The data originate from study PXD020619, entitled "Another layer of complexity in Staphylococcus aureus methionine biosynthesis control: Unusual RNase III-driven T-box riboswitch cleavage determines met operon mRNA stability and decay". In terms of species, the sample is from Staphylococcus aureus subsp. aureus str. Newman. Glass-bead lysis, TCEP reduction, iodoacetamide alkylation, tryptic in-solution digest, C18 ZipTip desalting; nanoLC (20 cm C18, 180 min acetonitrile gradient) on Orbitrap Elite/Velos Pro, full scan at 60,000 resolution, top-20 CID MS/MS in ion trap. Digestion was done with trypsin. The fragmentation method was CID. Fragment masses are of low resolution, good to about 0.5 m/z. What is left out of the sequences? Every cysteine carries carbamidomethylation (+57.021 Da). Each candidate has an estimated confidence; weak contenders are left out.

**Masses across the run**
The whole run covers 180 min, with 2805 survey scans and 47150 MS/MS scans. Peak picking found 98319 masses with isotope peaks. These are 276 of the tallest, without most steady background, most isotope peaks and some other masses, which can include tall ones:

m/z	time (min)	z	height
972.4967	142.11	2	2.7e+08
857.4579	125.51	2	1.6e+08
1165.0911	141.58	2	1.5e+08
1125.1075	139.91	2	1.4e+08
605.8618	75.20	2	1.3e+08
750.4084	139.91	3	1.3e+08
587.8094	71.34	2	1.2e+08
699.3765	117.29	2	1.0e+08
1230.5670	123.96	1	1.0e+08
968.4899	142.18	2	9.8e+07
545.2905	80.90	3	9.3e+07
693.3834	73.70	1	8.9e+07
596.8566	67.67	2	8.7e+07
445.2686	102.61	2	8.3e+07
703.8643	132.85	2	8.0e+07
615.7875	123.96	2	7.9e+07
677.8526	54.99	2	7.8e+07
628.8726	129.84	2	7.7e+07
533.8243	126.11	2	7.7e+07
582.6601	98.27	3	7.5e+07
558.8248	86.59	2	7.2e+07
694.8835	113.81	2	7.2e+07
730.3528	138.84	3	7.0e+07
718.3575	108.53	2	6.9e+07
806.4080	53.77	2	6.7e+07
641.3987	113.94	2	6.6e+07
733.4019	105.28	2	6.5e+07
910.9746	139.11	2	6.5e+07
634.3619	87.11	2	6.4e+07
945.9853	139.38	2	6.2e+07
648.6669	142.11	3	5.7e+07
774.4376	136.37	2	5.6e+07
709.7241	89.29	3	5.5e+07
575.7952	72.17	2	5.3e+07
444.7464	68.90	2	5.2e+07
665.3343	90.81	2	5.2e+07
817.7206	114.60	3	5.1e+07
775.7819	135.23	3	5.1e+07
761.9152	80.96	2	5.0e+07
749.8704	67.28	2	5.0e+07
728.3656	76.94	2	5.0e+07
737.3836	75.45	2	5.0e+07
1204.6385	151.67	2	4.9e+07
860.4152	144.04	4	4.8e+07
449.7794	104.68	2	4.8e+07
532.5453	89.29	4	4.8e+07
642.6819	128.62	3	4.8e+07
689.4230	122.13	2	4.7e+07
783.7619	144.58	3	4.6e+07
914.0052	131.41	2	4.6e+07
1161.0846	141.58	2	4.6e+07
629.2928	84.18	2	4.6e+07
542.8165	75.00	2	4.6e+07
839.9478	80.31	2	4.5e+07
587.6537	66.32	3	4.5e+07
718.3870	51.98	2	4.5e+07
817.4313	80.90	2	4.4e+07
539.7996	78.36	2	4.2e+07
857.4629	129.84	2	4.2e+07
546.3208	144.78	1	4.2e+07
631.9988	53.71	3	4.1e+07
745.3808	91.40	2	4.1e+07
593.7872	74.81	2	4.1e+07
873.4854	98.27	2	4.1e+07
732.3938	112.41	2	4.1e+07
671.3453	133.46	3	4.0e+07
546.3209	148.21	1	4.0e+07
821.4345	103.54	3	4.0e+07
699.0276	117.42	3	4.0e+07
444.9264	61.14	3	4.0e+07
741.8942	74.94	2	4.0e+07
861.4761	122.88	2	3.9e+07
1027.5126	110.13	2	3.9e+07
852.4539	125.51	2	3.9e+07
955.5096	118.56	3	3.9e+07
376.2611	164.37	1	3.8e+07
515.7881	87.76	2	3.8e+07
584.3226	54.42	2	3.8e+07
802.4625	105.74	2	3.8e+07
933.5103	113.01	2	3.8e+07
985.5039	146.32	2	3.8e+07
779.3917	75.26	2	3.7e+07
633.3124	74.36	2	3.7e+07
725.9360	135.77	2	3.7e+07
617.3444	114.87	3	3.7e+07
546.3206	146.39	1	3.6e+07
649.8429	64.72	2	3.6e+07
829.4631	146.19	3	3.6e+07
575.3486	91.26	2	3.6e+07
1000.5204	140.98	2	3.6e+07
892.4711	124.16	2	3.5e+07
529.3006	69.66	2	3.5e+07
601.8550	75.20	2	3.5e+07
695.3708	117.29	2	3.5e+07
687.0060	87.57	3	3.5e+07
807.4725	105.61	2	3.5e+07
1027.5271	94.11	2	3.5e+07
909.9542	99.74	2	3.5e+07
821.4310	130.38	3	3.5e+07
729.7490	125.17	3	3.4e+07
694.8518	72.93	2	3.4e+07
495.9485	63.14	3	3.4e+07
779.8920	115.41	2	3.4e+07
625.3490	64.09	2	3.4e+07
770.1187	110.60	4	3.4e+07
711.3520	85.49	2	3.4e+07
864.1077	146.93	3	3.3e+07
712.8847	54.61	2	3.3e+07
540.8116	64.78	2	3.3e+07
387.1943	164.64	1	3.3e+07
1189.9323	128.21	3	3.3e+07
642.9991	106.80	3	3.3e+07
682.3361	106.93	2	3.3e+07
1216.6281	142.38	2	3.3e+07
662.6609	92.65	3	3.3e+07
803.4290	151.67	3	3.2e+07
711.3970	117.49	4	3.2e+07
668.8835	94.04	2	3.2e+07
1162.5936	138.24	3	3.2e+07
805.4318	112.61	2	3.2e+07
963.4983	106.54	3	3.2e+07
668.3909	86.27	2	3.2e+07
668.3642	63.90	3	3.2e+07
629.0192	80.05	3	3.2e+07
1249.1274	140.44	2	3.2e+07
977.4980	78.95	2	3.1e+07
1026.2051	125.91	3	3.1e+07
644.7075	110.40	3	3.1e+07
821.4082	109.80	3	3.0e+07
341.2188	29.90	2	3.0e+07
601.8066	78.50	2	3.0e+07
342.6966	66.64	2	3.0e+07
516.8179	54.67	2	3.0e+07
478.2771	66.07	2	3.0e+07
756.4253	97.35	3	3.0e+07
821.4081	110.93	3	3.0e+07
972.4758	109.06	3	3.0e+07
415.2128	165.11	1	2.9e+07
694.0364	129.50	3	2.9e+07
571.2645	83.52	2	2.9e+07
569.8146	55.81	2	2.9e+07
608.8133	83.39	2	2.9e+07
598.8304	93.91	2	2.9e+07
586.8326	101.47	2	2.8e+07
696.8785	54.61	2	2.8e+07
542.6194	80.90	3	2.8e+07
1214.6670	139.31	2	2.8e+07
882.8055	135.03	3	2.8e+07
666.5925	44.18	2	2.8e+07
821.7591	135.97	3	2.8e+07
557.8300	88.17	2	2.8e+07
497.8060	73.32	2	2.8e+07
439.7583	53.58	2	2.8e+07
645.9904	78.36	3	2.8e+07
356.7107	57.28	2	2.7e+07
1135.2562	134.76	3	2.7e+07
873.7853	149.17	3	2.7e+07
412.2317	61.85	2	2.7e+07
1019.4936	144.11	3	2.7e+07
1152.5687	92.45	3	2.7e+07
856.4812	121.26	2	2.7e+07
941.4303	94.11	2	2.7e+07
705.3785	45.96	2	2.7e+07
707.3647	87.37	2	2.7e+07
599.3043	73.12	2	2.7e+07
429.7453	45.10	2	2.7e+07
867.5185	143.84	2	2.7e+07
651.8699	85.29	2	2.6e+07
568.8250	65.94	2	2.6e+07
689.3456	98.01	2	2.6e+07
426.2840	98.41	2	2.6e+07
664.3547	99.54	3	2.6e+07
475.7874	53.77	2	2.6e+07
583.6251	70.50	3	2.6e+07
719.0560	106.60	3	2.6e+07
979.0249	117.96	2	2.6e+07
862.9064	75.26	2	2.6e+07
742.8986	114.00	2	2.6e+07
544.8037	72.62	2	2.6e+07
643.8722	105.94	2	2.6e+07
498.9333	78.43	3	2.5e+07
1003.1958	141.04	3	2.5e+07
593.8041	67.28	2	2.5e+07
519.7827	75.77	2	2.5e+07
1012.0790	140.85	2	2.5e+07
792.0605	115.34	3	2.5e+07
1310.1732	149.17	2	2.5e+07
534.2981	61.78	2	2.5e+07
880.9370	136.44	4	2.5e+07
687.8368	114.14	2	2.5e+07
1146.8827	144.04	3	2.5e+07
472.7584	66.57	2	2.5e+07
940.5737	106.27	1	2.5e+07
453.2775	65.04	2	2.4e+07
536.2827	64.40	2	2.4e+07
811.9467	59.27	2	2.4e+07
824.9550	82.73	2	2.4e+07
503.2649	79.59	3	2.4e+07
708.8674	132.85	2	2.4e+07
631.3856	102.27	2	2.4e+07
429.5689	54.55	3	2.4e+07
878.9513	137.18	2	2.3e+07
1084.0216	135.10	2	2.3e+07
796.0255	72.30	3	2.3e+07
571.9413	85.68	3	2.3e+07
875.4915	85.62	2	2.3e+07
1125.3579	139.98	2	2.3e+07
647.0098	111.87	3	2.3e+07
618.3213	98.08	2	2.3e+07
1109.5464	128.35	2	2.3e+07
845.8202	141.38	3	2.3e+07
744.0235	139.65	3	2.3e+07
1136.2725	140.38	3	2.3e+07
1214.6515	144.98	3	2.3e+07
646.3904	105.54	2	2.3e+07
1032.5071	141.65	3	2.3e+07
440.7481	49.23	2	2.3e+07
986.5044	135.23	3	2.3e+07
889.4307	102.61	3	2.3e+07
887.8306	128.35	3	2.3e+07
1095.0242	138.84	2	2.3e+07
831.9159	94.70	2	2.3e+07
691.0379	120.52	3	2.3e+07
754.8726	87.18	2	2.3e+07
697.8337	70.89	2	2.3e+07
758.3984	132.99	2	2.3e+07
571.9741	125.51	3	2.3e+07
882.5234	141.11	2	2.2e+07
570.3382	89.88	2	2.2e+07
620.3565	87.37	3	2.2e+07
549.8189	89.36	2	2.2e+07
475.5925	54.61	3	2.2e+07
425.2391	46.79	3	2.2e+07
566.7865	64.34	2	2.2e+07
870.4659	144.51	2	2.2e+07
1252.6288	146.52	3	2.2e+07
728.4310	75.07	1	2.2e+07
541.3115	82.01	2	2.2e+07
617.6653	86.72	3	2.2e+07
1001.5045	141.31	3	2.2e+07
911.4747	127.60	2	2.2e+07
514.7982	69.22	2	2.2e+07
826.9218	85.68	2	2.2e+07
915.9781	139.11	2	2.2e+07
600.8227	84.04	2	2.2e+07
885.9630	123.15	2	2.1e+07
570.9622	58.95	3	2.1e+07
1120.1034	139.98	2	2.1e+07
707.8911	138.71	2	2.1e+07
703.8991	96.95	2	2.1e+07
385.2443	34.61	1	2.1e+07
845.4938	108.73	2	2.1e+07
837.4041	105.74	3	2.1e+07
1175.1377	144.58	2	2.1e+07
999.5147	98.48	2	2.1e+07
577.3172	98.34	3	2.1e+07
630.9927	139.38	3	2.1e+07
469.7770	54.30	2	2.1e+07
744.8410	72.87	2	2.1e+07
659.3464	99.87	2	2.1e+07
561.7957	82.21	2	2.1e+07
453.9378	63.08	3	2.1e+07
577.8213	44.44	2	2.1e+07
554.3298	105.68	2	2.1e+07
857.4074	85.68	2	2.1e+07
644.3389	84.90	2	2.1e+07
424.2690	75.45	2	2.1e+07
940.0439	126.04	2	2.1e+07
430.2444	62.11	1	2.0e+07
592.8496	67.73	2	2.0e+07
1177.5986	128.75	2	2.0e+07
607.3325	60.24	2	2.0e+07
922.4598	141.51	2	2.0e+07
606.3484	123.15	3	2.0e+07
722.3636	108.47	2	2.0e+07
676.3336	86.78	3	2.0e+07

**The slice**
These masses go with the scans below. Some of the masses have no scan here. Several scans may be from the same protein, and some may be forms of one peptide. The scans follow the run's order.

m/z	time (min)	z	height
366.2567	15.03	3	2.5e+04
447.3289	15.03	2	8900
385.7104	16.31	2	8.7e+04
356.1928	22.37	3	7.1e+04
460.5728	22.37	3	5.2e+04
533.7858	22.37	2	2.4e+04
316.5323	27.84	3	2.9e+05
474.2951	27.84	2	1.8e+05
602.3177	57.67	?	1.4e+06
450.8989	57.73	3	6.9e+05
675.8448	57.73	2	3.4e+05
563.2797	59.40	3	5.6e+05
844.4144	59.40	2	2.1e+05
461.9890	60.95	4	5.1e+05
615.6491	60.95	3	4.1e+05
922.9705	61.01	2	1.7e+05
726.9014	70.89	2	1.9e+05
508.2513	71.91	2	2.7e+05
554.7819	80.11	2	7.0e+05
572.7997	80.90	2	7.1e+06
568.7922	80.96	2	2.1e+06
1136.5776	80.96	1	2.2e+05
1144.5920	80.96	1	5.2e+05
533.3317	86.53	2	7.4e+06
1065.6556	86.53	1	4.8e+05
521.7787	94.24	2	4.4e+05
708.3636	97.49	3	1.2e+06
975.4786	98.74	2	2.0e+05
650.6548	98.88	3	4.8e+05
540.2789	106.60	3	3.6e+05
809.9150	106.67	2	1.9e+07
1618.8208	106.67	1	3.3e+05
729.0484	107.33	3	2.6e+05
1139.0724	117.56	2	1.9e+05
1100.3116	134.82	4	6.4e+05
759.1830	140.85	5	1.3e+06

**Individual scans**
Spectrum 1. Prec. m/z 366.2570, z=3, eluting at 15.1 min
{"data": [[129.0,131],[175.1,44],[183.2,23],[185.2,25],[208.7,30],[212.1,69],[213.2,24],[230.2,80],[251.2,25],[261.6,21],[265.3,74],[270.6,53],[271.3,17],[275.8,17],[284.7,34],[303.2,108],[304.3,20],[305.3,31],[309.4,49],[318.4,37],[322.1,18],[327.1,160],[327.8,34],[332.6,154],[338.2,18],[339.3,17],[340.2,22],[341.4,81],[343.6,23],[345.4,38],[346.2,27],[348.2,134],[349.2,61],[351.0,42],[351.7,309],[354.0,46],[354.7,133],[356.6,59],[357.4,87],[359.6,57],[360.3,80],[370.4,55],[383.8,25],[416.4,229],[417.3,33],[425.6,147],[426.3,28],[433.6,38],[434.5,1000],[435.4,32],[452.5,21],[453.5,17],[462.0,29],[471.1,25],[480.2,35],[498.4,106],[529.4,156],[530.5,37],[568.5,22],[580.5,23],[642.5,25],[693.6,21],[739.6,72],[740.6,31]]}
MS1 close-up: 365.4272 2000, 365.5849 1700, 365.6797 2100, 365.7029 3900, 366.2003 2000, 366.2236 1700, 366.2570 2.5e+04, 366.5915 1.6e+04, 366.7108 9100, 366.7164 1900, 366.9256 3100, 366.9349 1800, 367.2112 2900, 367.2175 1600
What each peak is: 175.1 [y1], 303.2 [y2], 416.4 [y3], 529.4 [y4], 265.3 [y4++], 642.5 [y5], 739.6 [y6], 370.4 [y6++], 434.5 [y7++], 498.4 [y8++], 230.2 [b2], 568.5 [b5], 284.7 [b5++], 332.6 [b6-H2O++ or y8+++], 341.4 [b6++ or b3-NH3], 417.3 [y3 isotope], 530.5 [y4 isotope], 740.6 [y6 isotope]
Top candidate: TKKPILLKR
Match confidence: confident
Runners-up: n/a

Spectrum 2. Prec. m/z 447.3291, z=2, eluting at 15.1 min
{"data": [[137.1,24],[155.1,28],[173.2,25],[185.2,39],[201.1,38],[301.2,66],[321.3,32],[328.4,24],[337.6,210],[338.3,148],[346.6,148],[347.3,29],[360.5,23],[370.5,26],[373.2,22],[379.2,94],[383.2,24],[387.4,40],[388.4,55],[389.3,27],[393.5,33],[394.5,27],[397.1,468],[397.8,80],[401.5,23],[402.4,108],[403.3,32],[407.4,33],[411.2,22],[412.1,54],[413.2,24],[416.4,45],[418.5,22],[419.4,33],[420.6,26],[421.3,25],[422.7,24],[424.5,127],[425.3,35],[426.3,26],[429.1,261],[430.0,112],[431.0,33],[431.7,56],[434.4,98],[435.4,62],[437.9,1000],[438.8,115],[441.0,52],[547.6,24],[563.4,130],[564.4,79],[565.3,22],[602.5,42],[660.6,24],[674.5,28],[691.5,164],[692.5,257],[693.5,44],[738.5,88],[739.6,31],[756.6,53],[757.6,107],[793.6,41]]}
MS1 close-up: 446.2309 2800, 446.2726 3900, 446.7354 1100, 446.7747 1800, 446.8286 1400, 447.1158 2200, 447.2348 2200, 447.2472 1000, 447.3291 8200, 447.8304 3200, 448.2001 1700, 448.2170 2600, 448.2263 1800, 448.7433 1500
What each peak is: 185.2 [y1], 321.3 [y2], 434.4 [y3], 660.6 [y5], 757.6 [y6], 379.2 [y6++], 347.3 [b3], 416.4 [y3-H2O], 691.5 [b6-H2O], 692.5 [b6-NH3], 437.9 [parent-H2O++], 693.5 [b6-NH3 isotope]
Top candidate: K[+8.0142]PILLK[+8.0142]R[+10.0083]
Match confidence: confident
Runners-up: n/a

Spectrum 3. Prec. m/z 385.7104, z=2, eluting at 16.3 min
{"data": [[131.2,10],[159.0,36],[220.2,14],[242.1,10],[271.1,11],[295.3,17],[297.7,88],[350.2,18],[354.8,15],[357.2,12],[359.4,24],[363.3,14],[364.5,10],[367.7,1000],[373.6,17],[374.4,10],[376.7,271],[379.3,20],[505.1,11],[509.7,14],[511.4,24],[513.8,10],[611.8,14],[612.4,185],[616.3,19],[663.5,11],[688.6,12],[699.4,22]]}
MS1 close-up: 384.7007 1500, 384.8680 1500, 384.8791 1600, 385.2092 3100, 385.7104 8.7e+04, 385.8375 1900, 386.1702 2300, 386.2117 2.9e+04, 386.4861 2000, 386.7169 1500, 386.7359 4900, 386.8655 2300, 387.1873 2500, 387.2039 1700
What each peak is: 511.4 [y4], 612.4 [y5], 699.4 [y6], 159.0 [b2], 379.3 [y3-NH3], 297.7 [y5-H2O++], 376.7 [parent-H2O++]
Top candidate: ASTDLQK[+8.0142]
Match confidence: confident
Runners-up: n/a

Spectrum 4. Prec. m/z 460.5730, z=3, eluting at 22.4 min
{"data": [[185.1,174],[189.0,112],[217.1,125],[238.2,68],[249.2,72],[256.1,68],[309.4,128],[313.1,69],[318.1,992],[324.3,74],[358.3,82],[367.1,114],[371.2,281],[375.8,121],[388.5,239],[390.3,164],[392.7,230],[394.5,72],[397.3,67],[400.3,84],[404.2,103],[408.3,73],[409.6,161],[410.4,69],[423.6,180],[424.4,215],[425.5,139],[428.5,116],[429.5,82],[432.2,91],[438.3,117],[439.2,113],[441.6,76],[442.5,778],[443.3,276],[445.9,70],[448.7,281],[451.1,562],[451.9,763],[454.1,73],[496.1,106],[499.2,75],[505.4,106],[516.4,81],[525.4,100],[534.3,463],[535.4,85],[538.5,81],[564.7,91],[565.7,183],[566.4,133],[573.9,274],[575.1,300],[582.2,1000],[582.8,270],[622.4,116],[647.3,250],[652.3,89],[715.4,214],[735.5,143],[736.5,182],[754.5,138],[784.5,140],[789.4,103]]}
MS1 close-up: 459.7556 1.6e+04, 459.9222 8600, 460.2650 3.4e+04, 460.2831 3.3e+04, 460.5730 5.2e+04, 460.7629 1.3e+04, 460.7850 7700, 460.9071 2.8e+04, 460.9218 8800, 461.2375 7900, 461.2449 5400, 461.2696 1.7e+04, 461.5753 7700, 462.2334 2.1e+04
What each peak is: 185.1 [y1], 371.2 [y3], 534.3 [y4], 647.3 [y5], 324.3 [y5++], 784.5 [y6], 392.7 [y6++], 525.4 [y8++], 582.2 [y9++], 217.1 [b2], 423.6 [b7++], 505.4 [b8++], 451.9 [y7-H2O++], 313.1 [b3-H2O], 715.4 [b6-H2O], 535.4 [y4 isotope]
Top candidate: SENEK[+8.0142]HLYVSR[+10.0083]
Match confidence: confident
Runners-up: n/a

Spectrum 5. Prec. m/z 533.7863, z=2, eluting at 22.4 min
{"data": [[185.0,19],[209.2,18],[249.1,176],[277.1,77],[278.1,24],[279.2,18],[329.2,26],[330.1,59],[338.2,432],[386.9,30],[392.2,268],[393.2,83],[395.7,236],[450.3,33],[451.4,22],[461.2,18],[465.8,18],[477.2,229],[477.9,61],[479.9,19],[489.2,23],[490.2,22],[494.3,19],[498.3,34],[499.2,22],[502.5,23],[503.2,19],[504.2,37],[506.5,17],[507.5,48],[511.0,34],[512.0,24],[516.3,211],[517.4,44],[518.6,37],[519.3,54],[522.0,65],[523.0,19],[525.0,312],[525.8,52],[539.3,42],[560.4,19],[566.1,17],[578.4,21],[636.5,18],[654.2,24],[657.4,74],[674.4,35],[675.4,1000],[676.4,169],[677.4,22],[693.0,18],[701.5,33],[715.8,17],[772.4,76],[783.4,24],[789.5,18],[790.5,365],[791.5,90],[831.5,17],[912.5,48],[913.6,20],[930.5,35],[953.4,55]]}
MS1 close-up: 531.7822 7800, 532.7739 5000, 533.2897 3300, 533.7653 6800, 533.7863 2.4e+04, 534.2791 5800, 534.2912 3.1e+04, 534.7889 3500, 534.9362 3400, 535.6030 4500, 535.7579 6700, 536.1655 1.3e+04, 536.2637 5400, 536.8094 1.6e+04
What each peak is: 450.3 [y3], 578.4 [y4], 675.4 [y5], 338.2 [y5++], 790.5 [y6], 395.7 [y6++], 953.4 [y7], 477.2 [y7++], 277.1 [b2], 392.2 [b3], 489.2 [b4], 783.4 [b6], 912.5 [b7], 657.4 [y5-H2O], 772.4 [y6-H2O], 249.1 [a2], 525.0 [parent-H2O++], 393.2 [b3 isotope], 676.4 [y5 isotope], 791.5 [y6 isotope], 913.6 [b7 isotope]
Top candidate: IYDPQR[+10.0083]EK[+8.0142]
Match confidence: confident
Runners-up: n/a

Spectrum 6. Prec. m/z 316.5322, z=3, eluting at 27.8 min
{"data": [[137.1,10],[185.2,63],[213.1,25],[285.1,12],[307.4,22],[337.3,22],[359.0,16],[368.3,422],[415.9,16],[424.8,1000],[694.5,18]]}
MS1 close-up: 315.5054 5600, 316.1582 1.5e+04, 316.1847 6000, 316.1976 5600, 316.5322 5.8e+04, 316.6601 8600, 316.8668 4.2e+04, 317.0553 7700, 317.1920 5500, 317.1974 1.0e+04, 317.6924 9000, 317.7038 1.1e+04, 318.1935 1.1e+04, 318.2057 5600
What each peak is: 368.3 [y6++], 424.8 [y7++], 213.1 [b2], 694.5 [b6], 185.2 [a2]
Top candidate: VLR[+10.0083]PSMVK[+8.0142]
Match confidence: confident
Runners-up: n/a

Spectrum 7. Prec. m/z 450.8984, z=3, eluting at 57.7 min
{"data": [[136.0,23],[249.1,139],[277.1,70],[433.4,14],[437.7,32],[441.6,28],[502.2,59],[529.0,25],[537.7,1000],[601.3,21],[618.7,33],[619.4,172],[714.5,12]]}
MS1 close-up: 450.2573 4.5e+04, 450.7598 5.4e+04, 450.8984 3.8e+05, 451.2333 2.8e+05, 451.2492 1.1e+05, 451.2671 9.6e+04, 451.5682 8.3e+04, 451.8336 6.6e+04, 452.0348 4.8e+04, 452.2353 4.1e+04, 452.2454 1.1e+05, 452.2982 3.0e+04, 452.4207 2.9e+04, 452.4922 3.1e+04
What each peak is: 437.7 [y6++], 502.2 [y7++], 537.7 [y8++], 619.4 [y9++], 277.1 [b2], 529.0 [y8-H2O++], 249.1 [a2], 136.0 [imm(Y)]
Top candidate: LYAEFENYK[+8.0142]R[+10.0083]
Match confidence: probable
Runners-up: n/a

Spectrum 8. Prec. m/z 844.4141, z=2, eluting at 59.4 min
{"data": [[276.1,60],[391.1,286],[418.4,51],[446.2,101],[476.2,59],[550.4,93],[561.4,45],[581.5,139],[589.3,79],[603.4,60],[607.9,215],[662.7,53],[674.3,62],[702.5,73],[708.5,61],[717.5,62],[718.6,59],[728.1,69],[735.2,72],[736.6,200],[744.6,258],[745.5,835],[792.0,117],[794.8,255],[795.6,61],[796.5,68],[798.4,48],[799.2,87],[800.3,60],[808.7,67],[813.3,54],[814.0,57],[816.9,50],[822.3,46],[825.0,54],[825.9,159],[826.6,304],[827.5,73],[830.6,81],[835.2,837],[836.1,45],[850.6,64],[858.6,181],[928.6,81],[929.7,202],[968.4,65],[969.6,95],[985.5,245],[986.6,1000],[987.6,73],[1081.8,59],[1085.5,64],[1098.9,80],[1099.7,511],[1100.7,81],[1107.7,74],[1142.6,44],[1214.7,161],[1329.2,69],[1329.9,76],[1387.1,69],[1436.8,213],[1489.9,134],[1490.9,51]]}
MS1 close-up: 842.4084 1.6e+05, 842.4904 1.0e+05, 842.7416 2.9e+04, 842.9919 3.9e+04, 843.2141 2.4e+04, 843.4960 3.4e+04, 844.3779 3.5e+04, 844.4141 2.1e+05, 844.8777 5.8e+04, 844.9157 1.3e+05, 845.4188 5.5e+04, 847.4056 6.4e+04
What each peak is: 418.4 [y3], 581.5 [y4], 744.6 [y5], 858.6 [y6], 929.7 [y7], 986.6 [y8], 1099.7 [y9], 550.4 [y9++], 1214.7 [y10], 607.9 [y10++], 1329.9 [y11], 1489.9 [y12], 745.5 [y12++], 589.3 [b5], 702.5 [b6], 830.6 [b8], 1107.7 [b10], 1436.8 [b12], 969.6 [y8-NH3], 736.6 [y12-H2O++], 446.2 [a4], 561.4 [a5], 835.2 [parent-H2O++], 987.6 [y8 isotope], 1100.7 [y9 isotope], 1490.9 [y12 isotope]
Top candidate: VVCDDIGANYYR[+10.0083]PK[+8.0142]
Match confidence: confident
Runners-up: n/a

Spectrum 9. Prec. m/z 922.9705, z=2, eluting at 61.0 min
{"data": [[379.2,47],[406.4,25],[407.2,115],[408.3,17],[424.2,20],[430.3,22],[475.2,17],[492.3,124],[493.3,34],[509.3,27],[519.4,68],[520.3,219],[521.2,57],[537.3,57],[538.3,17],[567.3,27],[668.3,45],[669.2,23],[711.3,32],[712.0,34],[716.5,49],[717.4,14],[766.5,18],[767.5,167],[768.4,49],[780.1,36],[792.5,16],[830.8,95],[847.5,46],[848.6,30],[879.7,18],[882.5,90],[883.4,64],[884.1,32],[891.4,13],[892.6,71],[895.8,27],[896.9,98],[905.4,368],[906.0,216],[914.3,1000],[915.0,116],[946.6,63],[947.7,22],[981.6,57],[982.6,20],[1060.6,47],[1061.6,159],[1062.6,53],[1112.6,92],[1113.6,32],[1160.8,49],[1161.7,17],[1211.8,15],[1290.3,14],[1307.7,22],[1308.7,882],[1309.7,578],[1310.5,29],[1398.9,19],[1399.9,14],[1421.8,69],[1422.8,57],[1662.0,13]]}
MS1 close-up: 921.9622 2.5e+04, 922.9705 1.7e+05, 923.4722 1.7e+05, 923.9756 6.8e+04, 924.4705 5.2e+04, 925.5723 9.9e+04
What each peak is: 430.3 [y4], 567.3 [y5], 668.3 [y6], 767.5 [y7], 882.5 [y8], 981.6 [y9], 1112.6 [y10], 1308.7 [y12], 1421.8 [y13], 780.1 [y14++], 830.8 [y15++], 537.3 [b5], 407.2 [b4-NH3], 519.4 [b5-H2O], 520.3 [b5-NH3], 716.5 [b7-NH3], 847.5 [b8-NH3], 946.6 [b9-NH3], 1060.6 [b10-H2O], 1061.6 [b10-NH3], 1160.8 [b11-NH3], 509.3 [a5], 914.3 [parent-H2O++], 408.3 [b4-NH3 isotope], 521.2 [b5-NH3 isotope], 538.3 [b5 isotope], 669.2 [y6 isotope], 717.4 [b7-NH3 isotope], 768.4 [y7 isotope], 848.6 [b8-NH3 isotope], 883.4 [y8 isotope], 947.7 [b9-NH3 isotope], 982.6 [y9 isotope], 1062.6 [b10-NH3 isotope], 1113.6 [y10 isotope], 1161.7 [b11-NH3 isotope], 1309.7 [y12 isotope], 1422.8 [y13 isotope]
Top candidate: QGTHLPVMVDVTHSTGR[+10.0083]
Match confidence: confident
Runners-up: n/a

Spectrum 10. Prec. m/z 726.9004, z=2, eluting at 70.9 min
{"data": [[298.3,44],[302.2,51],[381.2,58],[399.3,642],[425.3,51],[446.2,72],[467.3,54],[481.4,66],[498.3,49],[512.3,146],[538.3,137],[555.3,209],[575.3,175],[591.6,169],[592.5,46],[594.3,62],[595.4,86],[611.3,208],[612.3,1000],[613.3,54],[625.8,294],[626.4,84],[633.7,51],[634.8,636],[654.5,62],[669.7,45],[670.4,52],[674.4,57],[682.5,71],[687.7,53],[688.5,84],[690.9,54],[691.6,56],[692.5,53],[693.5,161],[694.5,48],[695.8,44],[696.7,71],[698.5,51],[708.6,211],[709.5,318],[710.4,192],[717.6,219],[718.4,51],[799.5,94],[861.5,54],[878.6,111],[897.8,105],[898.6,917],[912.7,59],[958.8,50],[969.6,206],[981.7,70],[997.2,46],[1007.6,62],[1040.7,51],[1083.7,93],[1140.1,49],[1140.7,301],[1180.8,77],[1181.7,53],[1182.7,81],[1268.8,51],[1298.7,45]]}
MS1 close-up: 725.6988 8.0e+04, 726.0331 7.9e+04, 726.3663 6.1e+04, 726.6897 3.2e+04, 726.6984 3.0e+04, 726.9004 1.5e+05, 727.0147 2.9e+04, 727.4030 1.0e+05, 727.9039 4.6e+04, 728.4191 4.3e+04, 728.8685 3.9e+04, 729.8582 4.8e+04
What each peak is: 446.2 [y3], 575.3 [y4], 688.5 [y5], 898.6 [y7], 969.6 [y8], 1083.7 [y9], 1140.7 [y10], 1268.8 [y11], 634.8 [y11++], 691.6 [y12++], 555.3 [b6], 878.6 [b9], 1007.6 [b10], 1298.7 [b12], 670.4 [y5-H2O], 467.3 [b5-NH3], 538.3 [b6-NH3], 861.5 [b9-NH3]
Top candidate: AIQGNAPLLEQYK[+8.0142]
Match confidence: confident
Runners-up: n/a

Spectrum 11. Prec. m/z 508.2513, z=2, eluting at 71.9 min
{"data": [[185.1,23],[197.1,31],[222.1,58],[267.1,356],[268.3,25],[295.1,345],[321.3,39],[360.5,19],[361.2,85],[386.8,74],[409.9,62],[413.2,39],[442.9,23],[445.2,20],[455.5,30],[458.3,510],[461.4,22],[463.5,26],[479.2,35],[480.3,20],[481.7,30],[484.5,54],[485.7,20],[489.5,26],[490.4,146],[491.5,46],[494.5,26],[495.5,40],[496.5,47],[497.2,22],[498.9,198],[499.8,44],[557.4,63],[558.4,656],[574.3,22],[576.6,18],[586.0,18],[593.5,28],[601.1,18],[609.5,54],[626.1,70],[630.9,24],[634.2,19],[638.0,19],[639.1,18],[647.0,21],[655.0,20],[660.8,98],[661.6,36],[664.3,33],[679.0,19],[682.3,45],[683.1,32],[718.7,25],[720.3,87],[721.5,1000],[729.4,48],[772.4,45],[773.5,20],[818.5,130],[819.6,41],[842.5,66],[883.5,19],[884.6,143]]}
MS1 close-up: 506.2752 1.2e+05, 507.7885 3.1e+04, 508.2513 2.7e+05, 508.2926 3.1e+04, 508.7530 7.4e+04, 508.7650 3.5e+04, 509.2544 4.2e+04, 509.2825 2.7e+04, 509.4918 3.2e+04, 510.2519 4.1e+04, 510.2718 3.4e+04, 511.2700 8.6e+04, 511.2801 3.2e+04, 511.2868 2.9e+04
What each peak is: 185.1 [y1], 461.4 [y3], 558.4 [y4], 721.5 [y5], 361.2 [y5++], 884.6 [y6], 295.1 [b2], 458.3 [b3], 267.1 [a2]
Top candidate: MYYPYLR[+10.0083]
Match confidence: confident
Runners-up: n/a

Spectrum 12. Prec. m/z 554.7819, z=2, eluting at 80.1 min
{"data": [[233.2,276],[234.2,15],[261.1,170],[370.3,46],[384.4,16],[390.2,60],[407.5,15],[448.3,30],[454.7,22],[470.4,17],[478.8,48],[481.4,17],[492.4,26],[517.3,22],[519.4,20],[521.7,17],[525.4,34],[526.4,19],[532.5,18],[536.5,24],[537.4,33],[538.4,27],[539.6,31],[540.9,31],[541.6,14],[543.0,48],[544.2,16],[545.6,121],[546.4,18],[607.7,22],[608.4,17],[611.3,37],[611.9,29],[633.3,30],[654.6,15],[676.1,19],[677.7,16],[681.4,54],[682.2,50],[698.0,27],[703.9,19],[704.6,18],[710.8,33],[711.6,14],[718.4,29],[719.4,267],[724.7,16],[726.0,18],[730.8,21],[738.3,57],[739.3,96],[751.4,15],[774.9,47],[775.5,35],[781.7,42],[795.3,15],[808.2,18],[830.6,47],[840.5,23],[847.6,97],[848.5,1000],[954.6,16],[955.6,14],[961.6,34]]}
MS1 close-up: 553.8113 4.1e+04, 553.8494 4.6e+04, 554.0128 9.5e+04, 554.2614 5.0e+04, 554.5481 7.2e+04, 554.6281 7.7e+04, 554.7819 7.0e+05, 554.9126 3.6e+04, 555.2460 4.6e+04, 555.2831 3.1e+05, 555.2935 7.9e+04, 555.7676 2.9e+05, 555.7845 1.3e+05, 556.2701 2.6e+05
What each peak is: 370.3 [y3], 719.4 [y5], 848.5 [y6], 961.6 [y7], 261.1 [b2], 390.2 [b3], 739.3 [b5], 840.5 [b6], 830.6 [y6-H2O], 233.2 [a2], 545.6 [parent-H2O++]
Top candidate: FIEYWTNK[+8.0142]
Match confidence: confident
Runners-up: n/a

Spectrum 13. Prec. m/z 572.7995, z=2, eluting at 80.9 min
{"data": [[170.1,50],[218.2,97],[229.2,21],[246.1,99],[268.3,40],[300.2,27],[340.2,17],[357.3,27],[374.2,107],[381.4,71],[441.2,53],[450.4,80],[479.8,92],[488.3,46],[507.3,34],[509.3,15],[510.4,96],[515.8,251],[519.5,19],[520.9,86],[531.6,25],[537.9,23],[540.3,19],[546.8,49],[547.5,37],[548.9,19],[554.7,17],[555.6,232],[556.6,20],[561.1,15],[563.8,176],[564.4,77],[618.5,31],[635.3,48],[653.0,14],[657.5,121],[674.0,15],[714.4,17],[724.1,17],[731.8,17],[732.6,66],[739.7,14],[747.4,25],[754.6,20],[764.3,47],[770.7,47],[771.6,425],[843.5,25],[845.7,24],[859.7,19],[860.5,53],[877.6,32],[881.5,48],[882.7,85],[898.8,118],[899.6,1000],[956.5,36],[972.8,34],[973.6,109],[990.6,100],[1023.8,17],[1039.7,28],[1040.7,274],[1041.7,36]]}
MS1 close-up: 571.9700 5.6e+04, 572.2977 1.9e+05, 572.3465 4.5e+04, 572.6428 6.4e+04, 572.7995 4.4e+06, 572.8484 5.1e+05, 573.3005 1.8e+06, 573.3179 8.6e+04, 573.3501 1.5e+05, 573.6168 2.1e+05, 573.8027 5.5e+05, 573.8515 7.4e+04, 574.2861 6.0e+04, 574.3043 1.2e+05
What each peak is: 268.3 [y2], 381.4 [y3], 510.4 [y4], 657.5 [y5], 771.6 [y6], 899.6 [y7], 450.4 [y7++], 515.8 [y8++], 246.1 [b2], 374.2 [b3], 488.3 [b4], 635.3 [b5], 764.3 [b6], 877.6 [b7], 990.6 [b8], 881.5 [y7-H2O], 229.2 [b2-NH3], 357.3 [b3-NH3], 747.4 [b6-NH3], 860.5 [b7-NH3], 973.6 [b8-NH3], 218.2 [a2], 563.8 [parent-H2O++]
Top candidate: NMQNFELLK[+8.0142]
Match confidence: confident
Runners-up: n/a

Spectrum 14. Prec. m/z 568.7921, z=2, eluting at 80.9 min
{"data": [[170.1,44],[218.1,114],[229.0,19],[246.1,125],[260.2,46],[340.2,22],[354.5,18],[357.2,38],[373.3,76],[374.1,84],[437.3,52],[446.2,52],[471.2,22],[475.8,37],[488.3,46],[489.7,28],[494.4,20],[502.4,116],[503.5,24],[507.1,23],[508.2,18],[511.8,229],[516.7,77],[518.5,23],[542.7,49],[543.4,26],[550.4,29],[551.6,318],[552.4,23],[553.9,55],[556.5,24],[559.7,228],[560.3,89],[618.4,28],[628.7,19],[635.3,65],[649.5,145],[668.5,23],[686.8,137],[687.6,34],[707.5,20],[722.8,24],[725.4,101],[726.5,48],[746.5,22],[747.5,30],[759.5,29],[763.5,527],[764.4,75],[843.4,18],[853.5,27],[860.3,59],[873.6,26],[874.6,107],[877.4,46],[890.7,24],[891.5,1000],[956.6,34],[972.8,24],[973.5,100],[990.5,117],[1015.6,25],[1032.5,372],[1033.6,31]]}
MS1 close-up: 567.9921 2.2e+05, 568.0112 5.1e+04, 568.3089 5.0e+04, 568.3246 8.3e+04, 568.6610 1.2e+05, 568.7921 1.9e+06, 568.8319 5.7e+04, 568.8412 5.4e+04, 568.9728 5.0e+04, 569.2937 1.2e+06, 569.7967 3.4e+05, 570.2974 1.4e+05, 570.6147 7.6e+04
Against scan 13, this peptide measures about 8.01 Da lighter. Recurring here: scan 13's b2, b3, b4, b5, b7 and b8. Moved by the same mass: that scan's y2 to 260.2, y3 to 373.3, y4 to 502.4, y5 to 649.5, y6 to 763.5.
What each peak is: 260.2 [y2], 373.3 [y3], 502.4 [y4], 649.5 [y5], 763.5 [y6], 891.5 [y7], 446.2 [y7++], 511.8 [y8++], 246.1 [b2], 374.1 [b3], 488.3 [b4], 635.3 [b5], 877.4 [b7], 990.5 [b8], 873.6 [y7-H2O], 357.2 [b3-NH3], 471.2 [b4-NH3], 860.3 [b7-NH3], 973.5 [b8-NH3], 218.1 [a2], 559.7 [parent-H2O++], 503.5 [y4 isotope]
Top candidate: NMQNFELLK
Match confidence: confident
Runners-up: n/a

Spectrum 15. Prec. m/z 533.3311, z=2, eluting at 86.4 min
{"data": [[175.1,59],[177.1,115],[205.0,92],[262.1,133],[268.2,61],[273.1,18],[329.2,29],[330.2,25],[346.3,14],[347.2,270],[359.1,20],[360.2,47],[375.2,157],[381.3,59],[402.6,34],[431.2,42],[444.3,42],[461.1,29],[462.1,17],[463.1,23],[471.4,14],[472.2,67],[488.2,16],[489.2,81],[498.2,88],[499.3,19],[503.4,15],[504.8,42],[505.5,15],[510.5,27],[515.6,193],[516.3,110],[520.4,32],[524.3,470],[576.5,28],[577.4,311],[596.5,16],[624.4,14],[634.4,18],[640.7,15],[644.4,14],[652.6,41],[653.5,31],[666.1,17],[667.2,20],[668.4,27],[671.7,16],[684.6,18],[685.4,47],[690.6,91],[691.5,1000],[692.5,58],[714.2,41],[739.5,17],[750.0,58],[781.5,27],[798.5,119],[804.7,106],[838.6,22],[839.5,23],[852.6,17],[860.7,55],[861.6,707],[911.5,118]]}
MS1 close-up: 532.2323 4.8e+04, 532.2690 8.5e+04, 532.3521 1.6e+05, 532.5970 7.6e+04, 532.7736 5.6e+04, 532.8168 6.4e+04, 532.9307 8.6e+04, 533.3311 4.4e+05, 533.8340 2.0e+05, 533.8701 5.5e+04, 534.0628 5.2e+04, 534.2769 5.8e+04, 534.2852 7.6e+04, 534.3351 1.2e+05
What each peak is: 268.2 [y2], 381.3 [y3], 577.4 [y5], 691.5 [y6], 804.7 [y7], 861.6 [y8], 205.0 [b2], 262.1 [b3], 375.2 [b4], 489.2 [b5], 685.4 [b7], 798.5 [b8], 911.5 [b9], 472.2 [b5-NH3], 668.4 [b7-NH3], 781.5 [b8-NH3], 177.1 [a2], 347.2 [a4], 524.3 [parent-H2O++], 692.5 [y6 isotope]
Top candidate: GFGINPVIIK[+8.0142]
Match confidence: confident
Runners-up: n/a

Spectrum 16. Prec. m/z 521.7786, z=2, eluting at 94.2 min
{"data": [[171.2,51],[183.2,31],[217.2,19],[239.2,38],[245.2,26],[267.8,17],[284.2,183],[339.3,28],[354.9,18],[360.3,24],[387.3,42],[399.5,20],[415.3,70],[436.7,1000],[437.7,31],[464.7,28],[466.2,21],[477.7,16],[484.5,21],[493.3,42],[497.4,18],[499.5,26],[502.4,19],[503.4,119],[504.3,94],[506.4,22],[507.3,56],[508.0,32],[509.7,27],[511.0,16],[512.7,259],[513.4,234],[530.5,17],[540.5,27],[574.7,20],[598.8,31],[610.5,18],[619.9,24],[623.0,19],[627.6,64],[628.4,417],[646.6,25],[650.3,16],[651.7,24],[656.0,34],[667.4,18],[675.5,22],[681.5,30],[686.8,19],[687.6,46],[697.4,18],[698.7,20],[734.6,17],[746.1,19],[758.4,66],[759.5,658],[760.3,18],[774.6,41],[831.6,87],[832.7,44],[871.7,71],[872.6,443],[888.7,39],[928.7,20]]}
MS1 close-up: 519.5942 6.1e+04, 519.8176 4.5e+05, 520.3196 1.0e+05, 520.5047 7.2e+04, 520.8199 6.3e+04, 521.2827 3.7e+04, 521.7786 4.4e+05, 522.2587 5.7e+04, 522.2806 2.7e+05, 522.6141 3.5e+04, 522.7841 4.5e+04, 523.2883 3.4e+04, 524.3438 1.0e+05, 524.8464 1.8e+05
What each peak is: 513.4 [y4], 628.4 [y5], 759.5 [y6], 872.6 [y7], 436.7 [y7++], 493.3 [y8++], 171.2 [b2], 284.2 [b3], 415.3 [b4], 774.6 [b7], 387.3 [a4], 512.7 [parent-H2O++], 760.3 [y6 isotope]
Top candidate: GIIMDPFNK[+8.0142]
Match confidence: confident
Runners-up: n/a

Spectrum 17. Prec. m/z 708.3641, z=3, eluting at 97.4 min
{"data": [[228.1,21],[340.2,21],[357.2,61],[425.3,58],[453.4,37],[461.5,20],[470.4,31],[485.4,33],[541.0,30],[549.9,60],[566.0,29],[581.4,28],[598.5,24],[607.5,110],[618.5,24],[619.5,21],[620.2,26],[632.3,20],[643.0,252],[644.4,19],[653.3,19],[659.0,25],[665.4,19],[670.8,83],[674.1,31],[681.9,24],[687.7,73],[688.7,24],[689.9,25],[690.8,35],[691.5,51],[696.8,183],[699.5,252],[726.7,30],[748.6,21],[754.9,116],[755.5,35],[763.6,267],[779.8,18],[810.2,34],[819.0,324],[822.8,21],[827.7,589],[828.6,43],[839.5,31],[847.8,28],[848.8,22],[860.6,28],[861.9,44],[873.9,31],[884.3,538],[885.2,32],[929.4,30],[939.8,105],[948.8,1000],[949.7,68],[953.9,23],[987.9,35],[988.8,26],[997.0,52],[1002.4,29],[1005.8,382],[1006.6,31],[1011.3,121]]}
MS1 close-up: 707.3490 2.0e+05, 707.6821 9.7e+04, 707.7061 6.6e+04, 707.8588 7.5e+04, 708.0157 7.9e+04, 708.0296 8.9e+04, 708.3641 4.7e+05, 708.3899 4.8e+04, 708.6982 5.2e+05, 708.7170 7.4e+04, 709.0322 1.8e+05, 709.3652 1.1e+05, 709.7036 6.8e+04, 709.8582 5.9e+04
What each peak is: 549.9 [y8++], 607.5 [y9++], 643.0 [y10++], 763.6 [y12++], 827.7 [y13++], 884.3 [y14++], 948.8 [y15++], 1005.8 [y16++], 670.8 [y16+++], 228.1 [b2], 357.2 [b3], 470.4 [b4], 839.5 [b7], 699.5 [y11++ or b12++], 939.8 [y15-H2O++ or y15-NH3++]
Top candidate: INELQQLADENEEK[+8.0142]YLR[+10.0083]
Match confidence: confident
Runners-up: n/a

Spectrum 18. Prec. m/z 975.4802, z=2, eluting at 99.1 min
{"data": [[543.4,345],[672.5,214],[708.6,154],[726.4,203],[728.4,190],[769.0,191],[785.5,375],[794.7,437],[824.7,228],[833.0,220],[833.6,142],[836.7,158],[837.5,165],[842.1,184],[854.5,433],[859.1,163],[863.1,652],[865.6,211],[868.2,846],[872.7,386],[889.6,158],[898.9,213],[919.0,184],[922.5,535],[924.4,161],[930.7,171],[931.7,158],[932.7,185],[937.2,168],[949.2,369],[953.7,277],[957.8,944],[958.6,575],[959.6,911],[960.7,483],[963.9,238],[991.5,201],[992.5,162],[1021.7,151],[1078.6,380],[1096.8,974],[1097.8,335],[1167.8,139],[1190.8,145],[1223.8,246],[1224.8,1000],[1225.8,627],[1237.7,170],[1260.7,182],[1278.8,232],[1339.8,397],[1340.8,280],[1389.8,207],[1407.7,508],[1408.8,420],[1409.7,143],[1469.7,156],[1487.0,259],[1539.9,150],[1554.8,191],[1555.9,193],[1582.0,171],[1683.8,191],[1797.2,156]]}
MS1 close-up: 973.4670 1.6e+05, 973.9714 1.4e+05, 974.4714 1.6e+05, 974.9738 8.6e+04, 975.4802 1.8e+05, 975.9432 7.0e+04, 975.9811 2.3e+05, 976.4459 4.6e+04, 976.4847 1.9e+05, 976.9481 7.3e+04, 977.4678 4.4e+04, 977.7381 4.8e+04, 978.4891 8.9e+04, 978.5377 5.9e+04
What each peak is: 543.4 [y4], 672.5 [y5], 785.5 [y6], 872.7 [y7], 959.6 [y8], 1096.8 [y9], 1167.8 [y10], 1224.8 [y11], 1339.8 [y12], 1487.0 [y13], 794.7 [y14++], 868.2 [y15++], 726.4 [b6], 854.5 [b8], 991.5 [b9], 1078.6 [b10], 1278.8 [b12], 1407.7 [b13], 1554.8 [b14], 842.1 [b15++], 708.6 [b6-H2O], 837.5 [b8-NH3], 1260.7 [b12-H2O], 1389.8 [b13-H2O], 960.7 [y8 isotope], 992.5 [b9 isotope], 1097.8 [y9 isotope], 1225.8 [y11 isotope], 1340.8 [y12 isotope], 1408.8 [b13 isotope], 1555.9 [b14 isotope]
Top candidate: TNFTFDGAHSSLEFQIK[+8.0142]
Match confidence: confident
Runners-up: n/a

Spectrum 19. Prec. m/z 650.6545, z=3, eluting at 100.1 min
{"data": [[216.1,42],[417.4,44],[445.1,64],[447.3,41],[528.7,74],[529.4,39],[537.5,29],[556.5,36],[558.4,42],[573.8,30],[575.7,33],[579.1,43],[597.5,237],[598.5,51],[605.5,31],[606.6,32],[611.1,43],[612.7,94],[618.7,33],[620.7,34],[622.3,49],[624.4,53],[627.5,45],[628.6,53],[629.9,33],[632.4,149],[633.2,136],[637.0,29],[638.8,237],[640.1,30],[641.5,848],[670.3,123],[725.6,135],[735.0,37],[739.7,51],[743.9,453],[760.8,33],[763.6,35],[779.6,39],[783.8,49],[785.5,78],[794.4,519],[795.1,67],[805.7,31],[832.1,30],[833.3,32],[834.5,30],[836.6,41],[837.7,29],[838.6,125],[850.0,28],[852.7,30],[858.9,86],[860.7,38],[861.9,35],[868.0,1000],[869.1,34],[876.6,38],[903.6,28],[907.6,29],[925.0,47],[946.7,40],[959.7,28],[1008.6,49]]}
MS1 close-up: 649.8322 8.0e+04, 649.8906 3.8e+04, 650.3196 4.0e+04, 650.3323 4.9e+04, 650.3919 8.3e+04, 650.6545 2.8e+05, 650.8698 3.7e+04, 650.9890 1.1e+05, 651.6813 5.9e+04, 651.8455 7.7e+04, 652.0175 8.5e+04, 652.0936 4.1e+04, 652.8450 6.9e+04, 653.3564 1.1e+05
The same neutral mass as scan 18, in a different charge state. Shared peaks include scan 18's y8, y14++ and y15++.
What each peak is: 959.7 [y8], 612.7 [y11++], 670.3 [y12++], 743.9 [y13++], 794.4 [y14++], 868.0 [y15++], 925.0 [y16++], 216.1 [b2], 858.9 [y15-H2O++]
Top candidate: TNFTFDGAHSSLEFQIK[+8.0142]
Match confidence: confident
Runners-up: n/a

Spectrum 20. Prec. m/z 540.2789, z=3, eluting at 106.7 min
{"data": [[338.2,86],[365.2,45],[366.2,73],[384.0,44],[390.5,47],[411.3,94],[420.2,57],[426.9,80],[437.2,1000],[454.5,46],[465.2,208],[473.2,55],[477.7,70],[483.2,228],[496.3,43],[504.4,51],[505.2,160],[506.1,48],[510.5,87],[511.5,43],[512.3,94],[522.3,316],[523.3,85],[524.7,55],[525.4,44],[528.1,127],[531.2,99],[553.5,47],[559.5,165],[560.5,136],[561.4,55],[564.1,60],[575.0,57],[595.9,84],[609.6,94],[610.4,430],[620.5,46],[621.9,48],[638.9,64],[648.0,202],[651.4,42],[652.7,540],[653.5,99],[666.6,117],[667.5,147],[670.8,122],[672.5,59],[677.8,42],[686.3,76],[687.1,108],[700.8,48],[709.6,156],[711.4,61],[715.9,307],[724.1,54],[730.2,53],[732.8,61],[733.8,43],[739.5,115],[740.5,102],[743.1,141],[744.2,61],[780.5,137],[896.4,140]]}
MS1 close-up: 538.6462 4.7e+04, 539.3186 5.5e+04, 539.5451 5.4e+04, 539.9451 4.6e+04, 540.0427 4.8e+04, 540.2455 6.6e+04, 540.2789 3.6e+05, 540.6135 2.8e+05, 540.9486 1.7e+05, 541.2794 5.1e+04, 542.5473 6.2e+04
What each peak is: 553.5 [y5], 610.4 [y6], 780.5 [y8], 715.9 [y13++], 564.1 [b5], 711.4 [b6], 896.4 [b8], 505.2 [b9++], 648.0 [b12++], 437.2 [y4-NH3], 411.3 [b7-H2O++], 667.5 [y12++ or b13-H2O++]
Top candidate: TSPYDFQGLGVEGLK[+8.0142]
Match confidence: confident
Runners-up: n/a

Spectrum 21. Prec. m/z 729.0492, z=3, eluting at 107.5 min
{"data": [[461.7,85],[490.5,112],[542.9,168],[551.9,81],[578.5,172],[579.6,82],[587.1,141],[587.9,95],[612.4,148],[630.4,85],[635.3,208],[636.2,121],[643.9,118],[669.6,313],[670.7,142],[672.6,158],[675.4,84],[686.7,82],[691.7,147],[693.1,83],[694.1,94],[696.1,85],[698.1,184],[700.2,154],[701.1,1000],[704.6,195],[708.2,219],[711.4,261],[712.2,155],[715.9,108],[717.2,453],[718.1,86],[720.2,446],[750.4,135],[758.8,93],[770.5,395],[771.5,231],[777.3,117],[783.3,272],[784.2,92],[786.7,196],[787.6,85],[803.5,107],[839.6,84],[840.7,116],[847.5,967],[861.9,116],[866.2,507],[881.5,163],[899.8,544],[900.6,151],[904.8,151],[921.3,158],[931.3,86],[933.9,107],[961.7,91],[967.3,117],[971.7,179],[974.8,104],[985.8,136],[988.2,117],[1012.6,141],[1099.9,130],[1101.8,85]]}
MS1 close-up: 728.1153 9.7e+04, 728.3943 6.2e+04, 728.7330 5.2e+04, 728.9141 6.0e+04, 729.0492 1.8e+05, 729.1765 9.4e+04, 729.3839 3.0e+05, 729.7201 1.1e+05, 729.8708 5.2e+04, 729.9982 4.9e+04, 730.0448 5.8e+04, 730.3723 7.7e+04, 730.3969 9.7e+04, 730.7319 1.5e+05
What each peak is: 612.4 [y6], 669.6 [y7], 770.5 [y8], 899.8 [y9], 1012.6 [y10], 974.8 [b8], 643.9 [b11++], 931.3 [b17++], 670.7 [y7 isotope], 771.5 [y8 isotope], 900.6 [y9 isotope]
Top candidate: EK[+8.0142]YGINFNQALETGGVMLGK[+8.0142]
Match confidence: probable
Runners-up: n/a

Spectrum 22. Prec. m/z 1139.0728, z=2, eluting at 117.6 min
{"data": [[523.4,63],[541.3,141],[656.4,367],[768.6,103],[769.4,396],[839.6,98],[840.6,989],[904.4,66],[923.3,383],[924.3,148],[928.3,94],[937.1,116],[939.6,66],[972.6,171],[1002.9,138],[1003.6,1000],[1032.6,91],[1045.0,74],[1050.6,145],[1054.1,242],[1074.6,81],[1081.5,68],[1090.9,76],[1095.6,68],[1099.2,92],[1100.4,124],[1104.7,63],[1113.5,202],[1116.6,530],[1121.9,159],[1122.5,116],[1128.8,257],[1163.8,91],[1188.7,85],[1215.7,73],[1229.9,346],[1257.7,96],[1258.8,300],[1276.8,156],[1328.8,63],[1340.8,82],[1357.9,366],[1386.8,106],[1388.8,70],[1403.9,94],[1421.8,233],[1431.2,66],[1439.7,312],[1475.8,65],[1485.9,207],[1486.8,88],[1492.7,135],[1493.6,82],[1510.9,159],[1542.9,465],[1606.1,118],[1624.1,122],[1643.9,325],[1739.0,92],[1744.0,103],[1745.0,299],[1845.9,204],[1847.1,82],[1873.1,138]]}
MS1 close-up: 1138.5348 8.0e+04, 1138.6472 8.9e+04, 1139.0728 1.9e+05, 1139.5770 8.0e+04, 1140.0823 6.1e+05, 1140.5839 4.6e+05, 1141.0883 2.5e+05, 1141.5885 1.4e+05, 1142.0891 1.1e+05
What each peak is: 1128.8 [y12], 1257.7 [y13], 1386.8 [y14], 1485.9 [y15], 923.3 [y18++], 972.6 [y19++], 1745.0 [b17], 1486.8 [y15 isotope]
Top candidate: AYVVPMMVEEPSVVAAASYGAK[+8.0142]
Match confidence: possible
Runners-up: NHGTEFLMDHRHLWLRSK - unlikely
More than one sequence is compatible with the scan.

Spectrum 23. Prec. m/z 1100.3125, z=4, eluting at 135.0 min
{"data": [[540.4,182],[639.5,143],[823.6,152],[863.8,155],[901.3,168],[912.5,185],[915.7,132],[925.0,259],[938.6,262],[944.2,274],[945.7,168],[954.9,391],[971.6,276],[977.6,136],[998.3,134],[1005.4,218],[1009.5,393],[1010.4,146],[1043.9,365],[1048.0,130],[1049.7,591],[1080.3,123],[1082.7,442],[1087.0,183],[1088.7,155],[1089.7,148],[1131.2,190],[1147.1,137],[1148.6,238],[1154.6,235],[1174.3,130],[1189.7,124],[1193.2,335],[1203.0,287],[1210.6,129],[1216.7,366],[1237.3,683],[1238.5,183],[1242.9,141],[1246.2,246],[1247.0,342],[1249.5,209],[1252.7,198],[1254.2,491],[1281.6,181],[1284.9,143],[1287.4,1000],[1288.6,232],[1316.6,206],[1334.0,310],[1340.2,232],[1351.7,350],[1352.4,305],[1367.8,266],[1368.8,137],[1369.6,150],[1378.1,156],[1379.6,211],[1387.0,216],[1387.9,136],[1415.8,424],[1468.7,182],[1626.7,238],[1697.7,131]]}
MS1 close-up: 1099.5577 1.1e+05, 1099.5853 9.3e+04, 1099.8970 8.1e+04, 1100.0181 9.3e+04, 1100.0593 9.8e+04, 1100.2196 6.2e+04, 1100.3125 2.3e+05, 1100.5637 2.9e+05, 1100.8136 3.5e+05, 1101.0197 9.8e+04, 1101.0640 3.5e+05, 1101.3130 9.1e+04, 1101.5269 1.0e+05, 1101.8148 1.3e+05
What each peak is: 540.4 [y5], 639.5 [y6], 823.6 [y8], 938.6 [y9], 1009.5 [y10], 1252.7 [y12], 1367.8 [y13], 1468.7 [y14], 1626.7 [y16], 1697.7 [y17], 954.9 [y19++], 998.3 [y20++], 1203.0 [b20++], 1246.2 [b21++], 863.8 [b22+++], 901.3 [b23+++], 1387.0 [b24++], 925.0 [b24+++], 944.2 [b25+++], 1049.7 [b28+++], 1216.7 [b33+++], 1254.2 [b34+++], 1287.4 [b35+++], 1237.3 [b21-H2O++], 1010.4 [y10 isotope], 1368.8 [y13 isotope]
Top candidate: R[+10.0083]PSEEELQDLK[+8.0142]DR[+10.0083]YEFIGGLSPLAGTTDDQADALVSALNK[+8.0142]
Match confidence: probable
Runners-up: n/a

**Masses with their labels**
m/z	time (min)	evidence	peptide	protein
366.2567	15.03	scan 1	TKKPILLKR	DAHP synthetase-chorismate mutase (A0A0H3K927)
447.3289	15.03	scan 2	K[+8.0142]PILLK[+8.0142]R[+10.0083]	DAHP synthetase-chorismate mutase (A0A0H3K927)
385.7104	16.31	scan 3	ASTDLQK[+8.0142]	DAHP synthetase-chorismate mutase (A0A0H3K927)
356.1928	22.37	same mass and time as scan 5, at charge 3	IYDPQR[+10.0083]EK[+8.0142]	DAHP synthetase-chorismate mutase (A0A0H3K927)
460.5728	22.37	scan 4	SENEK[+8.0142]HLYVSR[+10.0083]	DAHP synthetase-chorismate mutase (A0A0H3K927)
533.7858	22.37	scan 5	IYDPQR[+10.0083]EK[+8.0142]	DAHP synthetase-chorismate mutase (A0A0H3K927)
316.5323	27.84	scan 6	VLR[+10.0083]PSMVK[+8.0142]	grpE
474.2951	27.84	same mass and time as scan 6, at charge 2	VLR[+10.0083]PSMVK[+8.0142]	grpE
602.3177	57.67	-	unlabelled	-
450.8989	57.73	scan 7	LYAEFENYK[+8.0142]R[+10.0083]	grpE
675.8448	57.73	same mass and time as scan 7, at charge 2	LYAEFENYK[+8.0142]R[+10.0083]	grpE
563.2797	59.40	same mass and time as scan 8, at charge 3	VVCDDIGANYYR[+10.0083]PK[+8.0142]	cpfC
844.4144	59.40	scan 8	VVCDDIGANYYR[+10.0083]PK[+8.0142]	cpfC
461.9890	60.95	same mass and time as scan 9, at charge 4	QGTHLPVMVDVTHSTGR[+10.0083]	DAHP synthetase-chorismate mutase (A0A0H3K927)
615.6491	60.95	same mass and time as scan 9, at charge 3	QGTHLPVMVDVTHSTGR[+10.0083]	DAHP synthetase-chorismate mutase (A0A0H3K927)
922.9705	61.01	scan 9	QGTHLPVMVDVTHSTGR[+10.0083]	DAHP synthetase-chorismate mutase (A0A0H3K927)
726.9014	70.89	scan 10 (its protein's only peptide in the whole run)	AIQGNAPLLEQYK[+8.0142]	hsdR (rests on one peptide)
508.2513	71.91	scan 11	MYYPYLR[+10.0083]	Uncharacterized protein (A0A0H3KA49)
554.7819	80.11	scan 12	FIEYWTNK[+8.0142]	cpfC
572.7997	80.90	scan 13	NMQNFELLK[+8.0142]	DAHP synthetase-chorismate mutase (A0A0H3K927)
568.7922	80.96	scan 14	NMQNFELLK	DAHP synthetase-chorismate mutase (A0A0H3K927)
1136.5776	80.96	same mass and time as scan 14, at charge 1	NMQNFELLK	DAHP synthetase-chorismate mutase (A0A0H3K927)
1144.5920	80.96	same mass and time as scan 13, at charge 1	NMQNFELLK[+8.0142]	DAHP synthetase-chorismate mutase (A0A0H3K927)
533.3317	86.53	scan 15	GFGINPVIIK[+8.0142]	pyrH
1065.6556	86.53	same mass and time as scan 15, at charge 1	GFGINPVIIK[+8.0142]	pyrH
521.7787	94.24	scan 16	GIIMDPFNK[+8.0142]	Uncharacterized protein (A0A0H3KA49)
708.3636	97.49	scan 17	INELQQLADENEEK[+8.0142]YLR[+10.0083]	grpE
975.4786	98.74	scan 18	TNFTFDGAHSSLEFQIK[+8.0142]	Uncharacterized protein (A0A0H3KFF1)
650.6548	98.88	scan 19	TNFTFDGAHSSLEFQIK[+8.0142]	Uncharacterized protein (A0A0H3KFF1)
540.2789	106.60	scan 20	TSPYDFQGLGVEGLK[+8.0142]	DAHP synthetase-chorismate mutase (A0A0H3K927)
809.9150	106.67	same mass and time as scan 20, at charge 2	TSPYDFQGLGVEGLK[+8.0142]	DAHP synthetase-chorismate mutase (A0A0H3K927)
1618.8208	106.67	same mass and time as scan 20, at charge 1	TSPYDFQGLGVEGLK[+8.0142]	DAHP synthetase-chorismate mutase (A0A0H3K927)
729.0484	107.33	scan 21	EK[+8.0142]YGINFNQALETGGVMLGK[+8.0142]	Uncharacterized protein (A0A0H3KFF1)
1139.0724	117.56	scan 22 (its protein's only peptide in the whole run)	AYVVPMMVEEPSVVAAASYGAK[+8.0142] (only a guess)	mvaA, if the peptide is right (rests on one peptide)
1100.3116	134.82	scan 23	R[+10.0083]PSEEELQDLK[+8.0142]DR[+10.0083]YEFIGGLSPLAGTTDDQADALVSALNK[+8.0142]	cpfC
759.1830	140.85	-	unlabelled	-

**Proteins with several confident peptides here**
- Scans 1, 2, 3, 4, 5, 9, 13, 14 and 20: 8 peptides of DAHP synthetase-chorismate mutase (NWMN_1630, A0A0H3K927). These scans cover residues 44-51, 80-97, 158-172, 211-219, 224-232 and 284-300 of its 363 residues.
- Scans 6, 7 and 17: 3 peptides of Protein GrpE (grpE, A6QHC4). These scans cover residues 63-89 and 198-205 of its 208 residues.
- Scans 8, 12 and 23: 3 peptides of Coproporphyrin III ferrochelatase (cpfC, P64124). These scans cover residues 33-72, 151-158 and 274-287 of its 307 residues.
- Scans 11 and 16: 2 peptides of Uncharacterized protein (NWMN_0141, A0A0H3KA49). These scans cover residues 1-7 and 152-160 of its 307 residues.
- Scans 18, 19 and 21: 2 peptides of Uncharacterized protein (NWMN_2585, A0A0H3KFF1). These scans cover residues 2-18 and 138-157 of its 171 residues.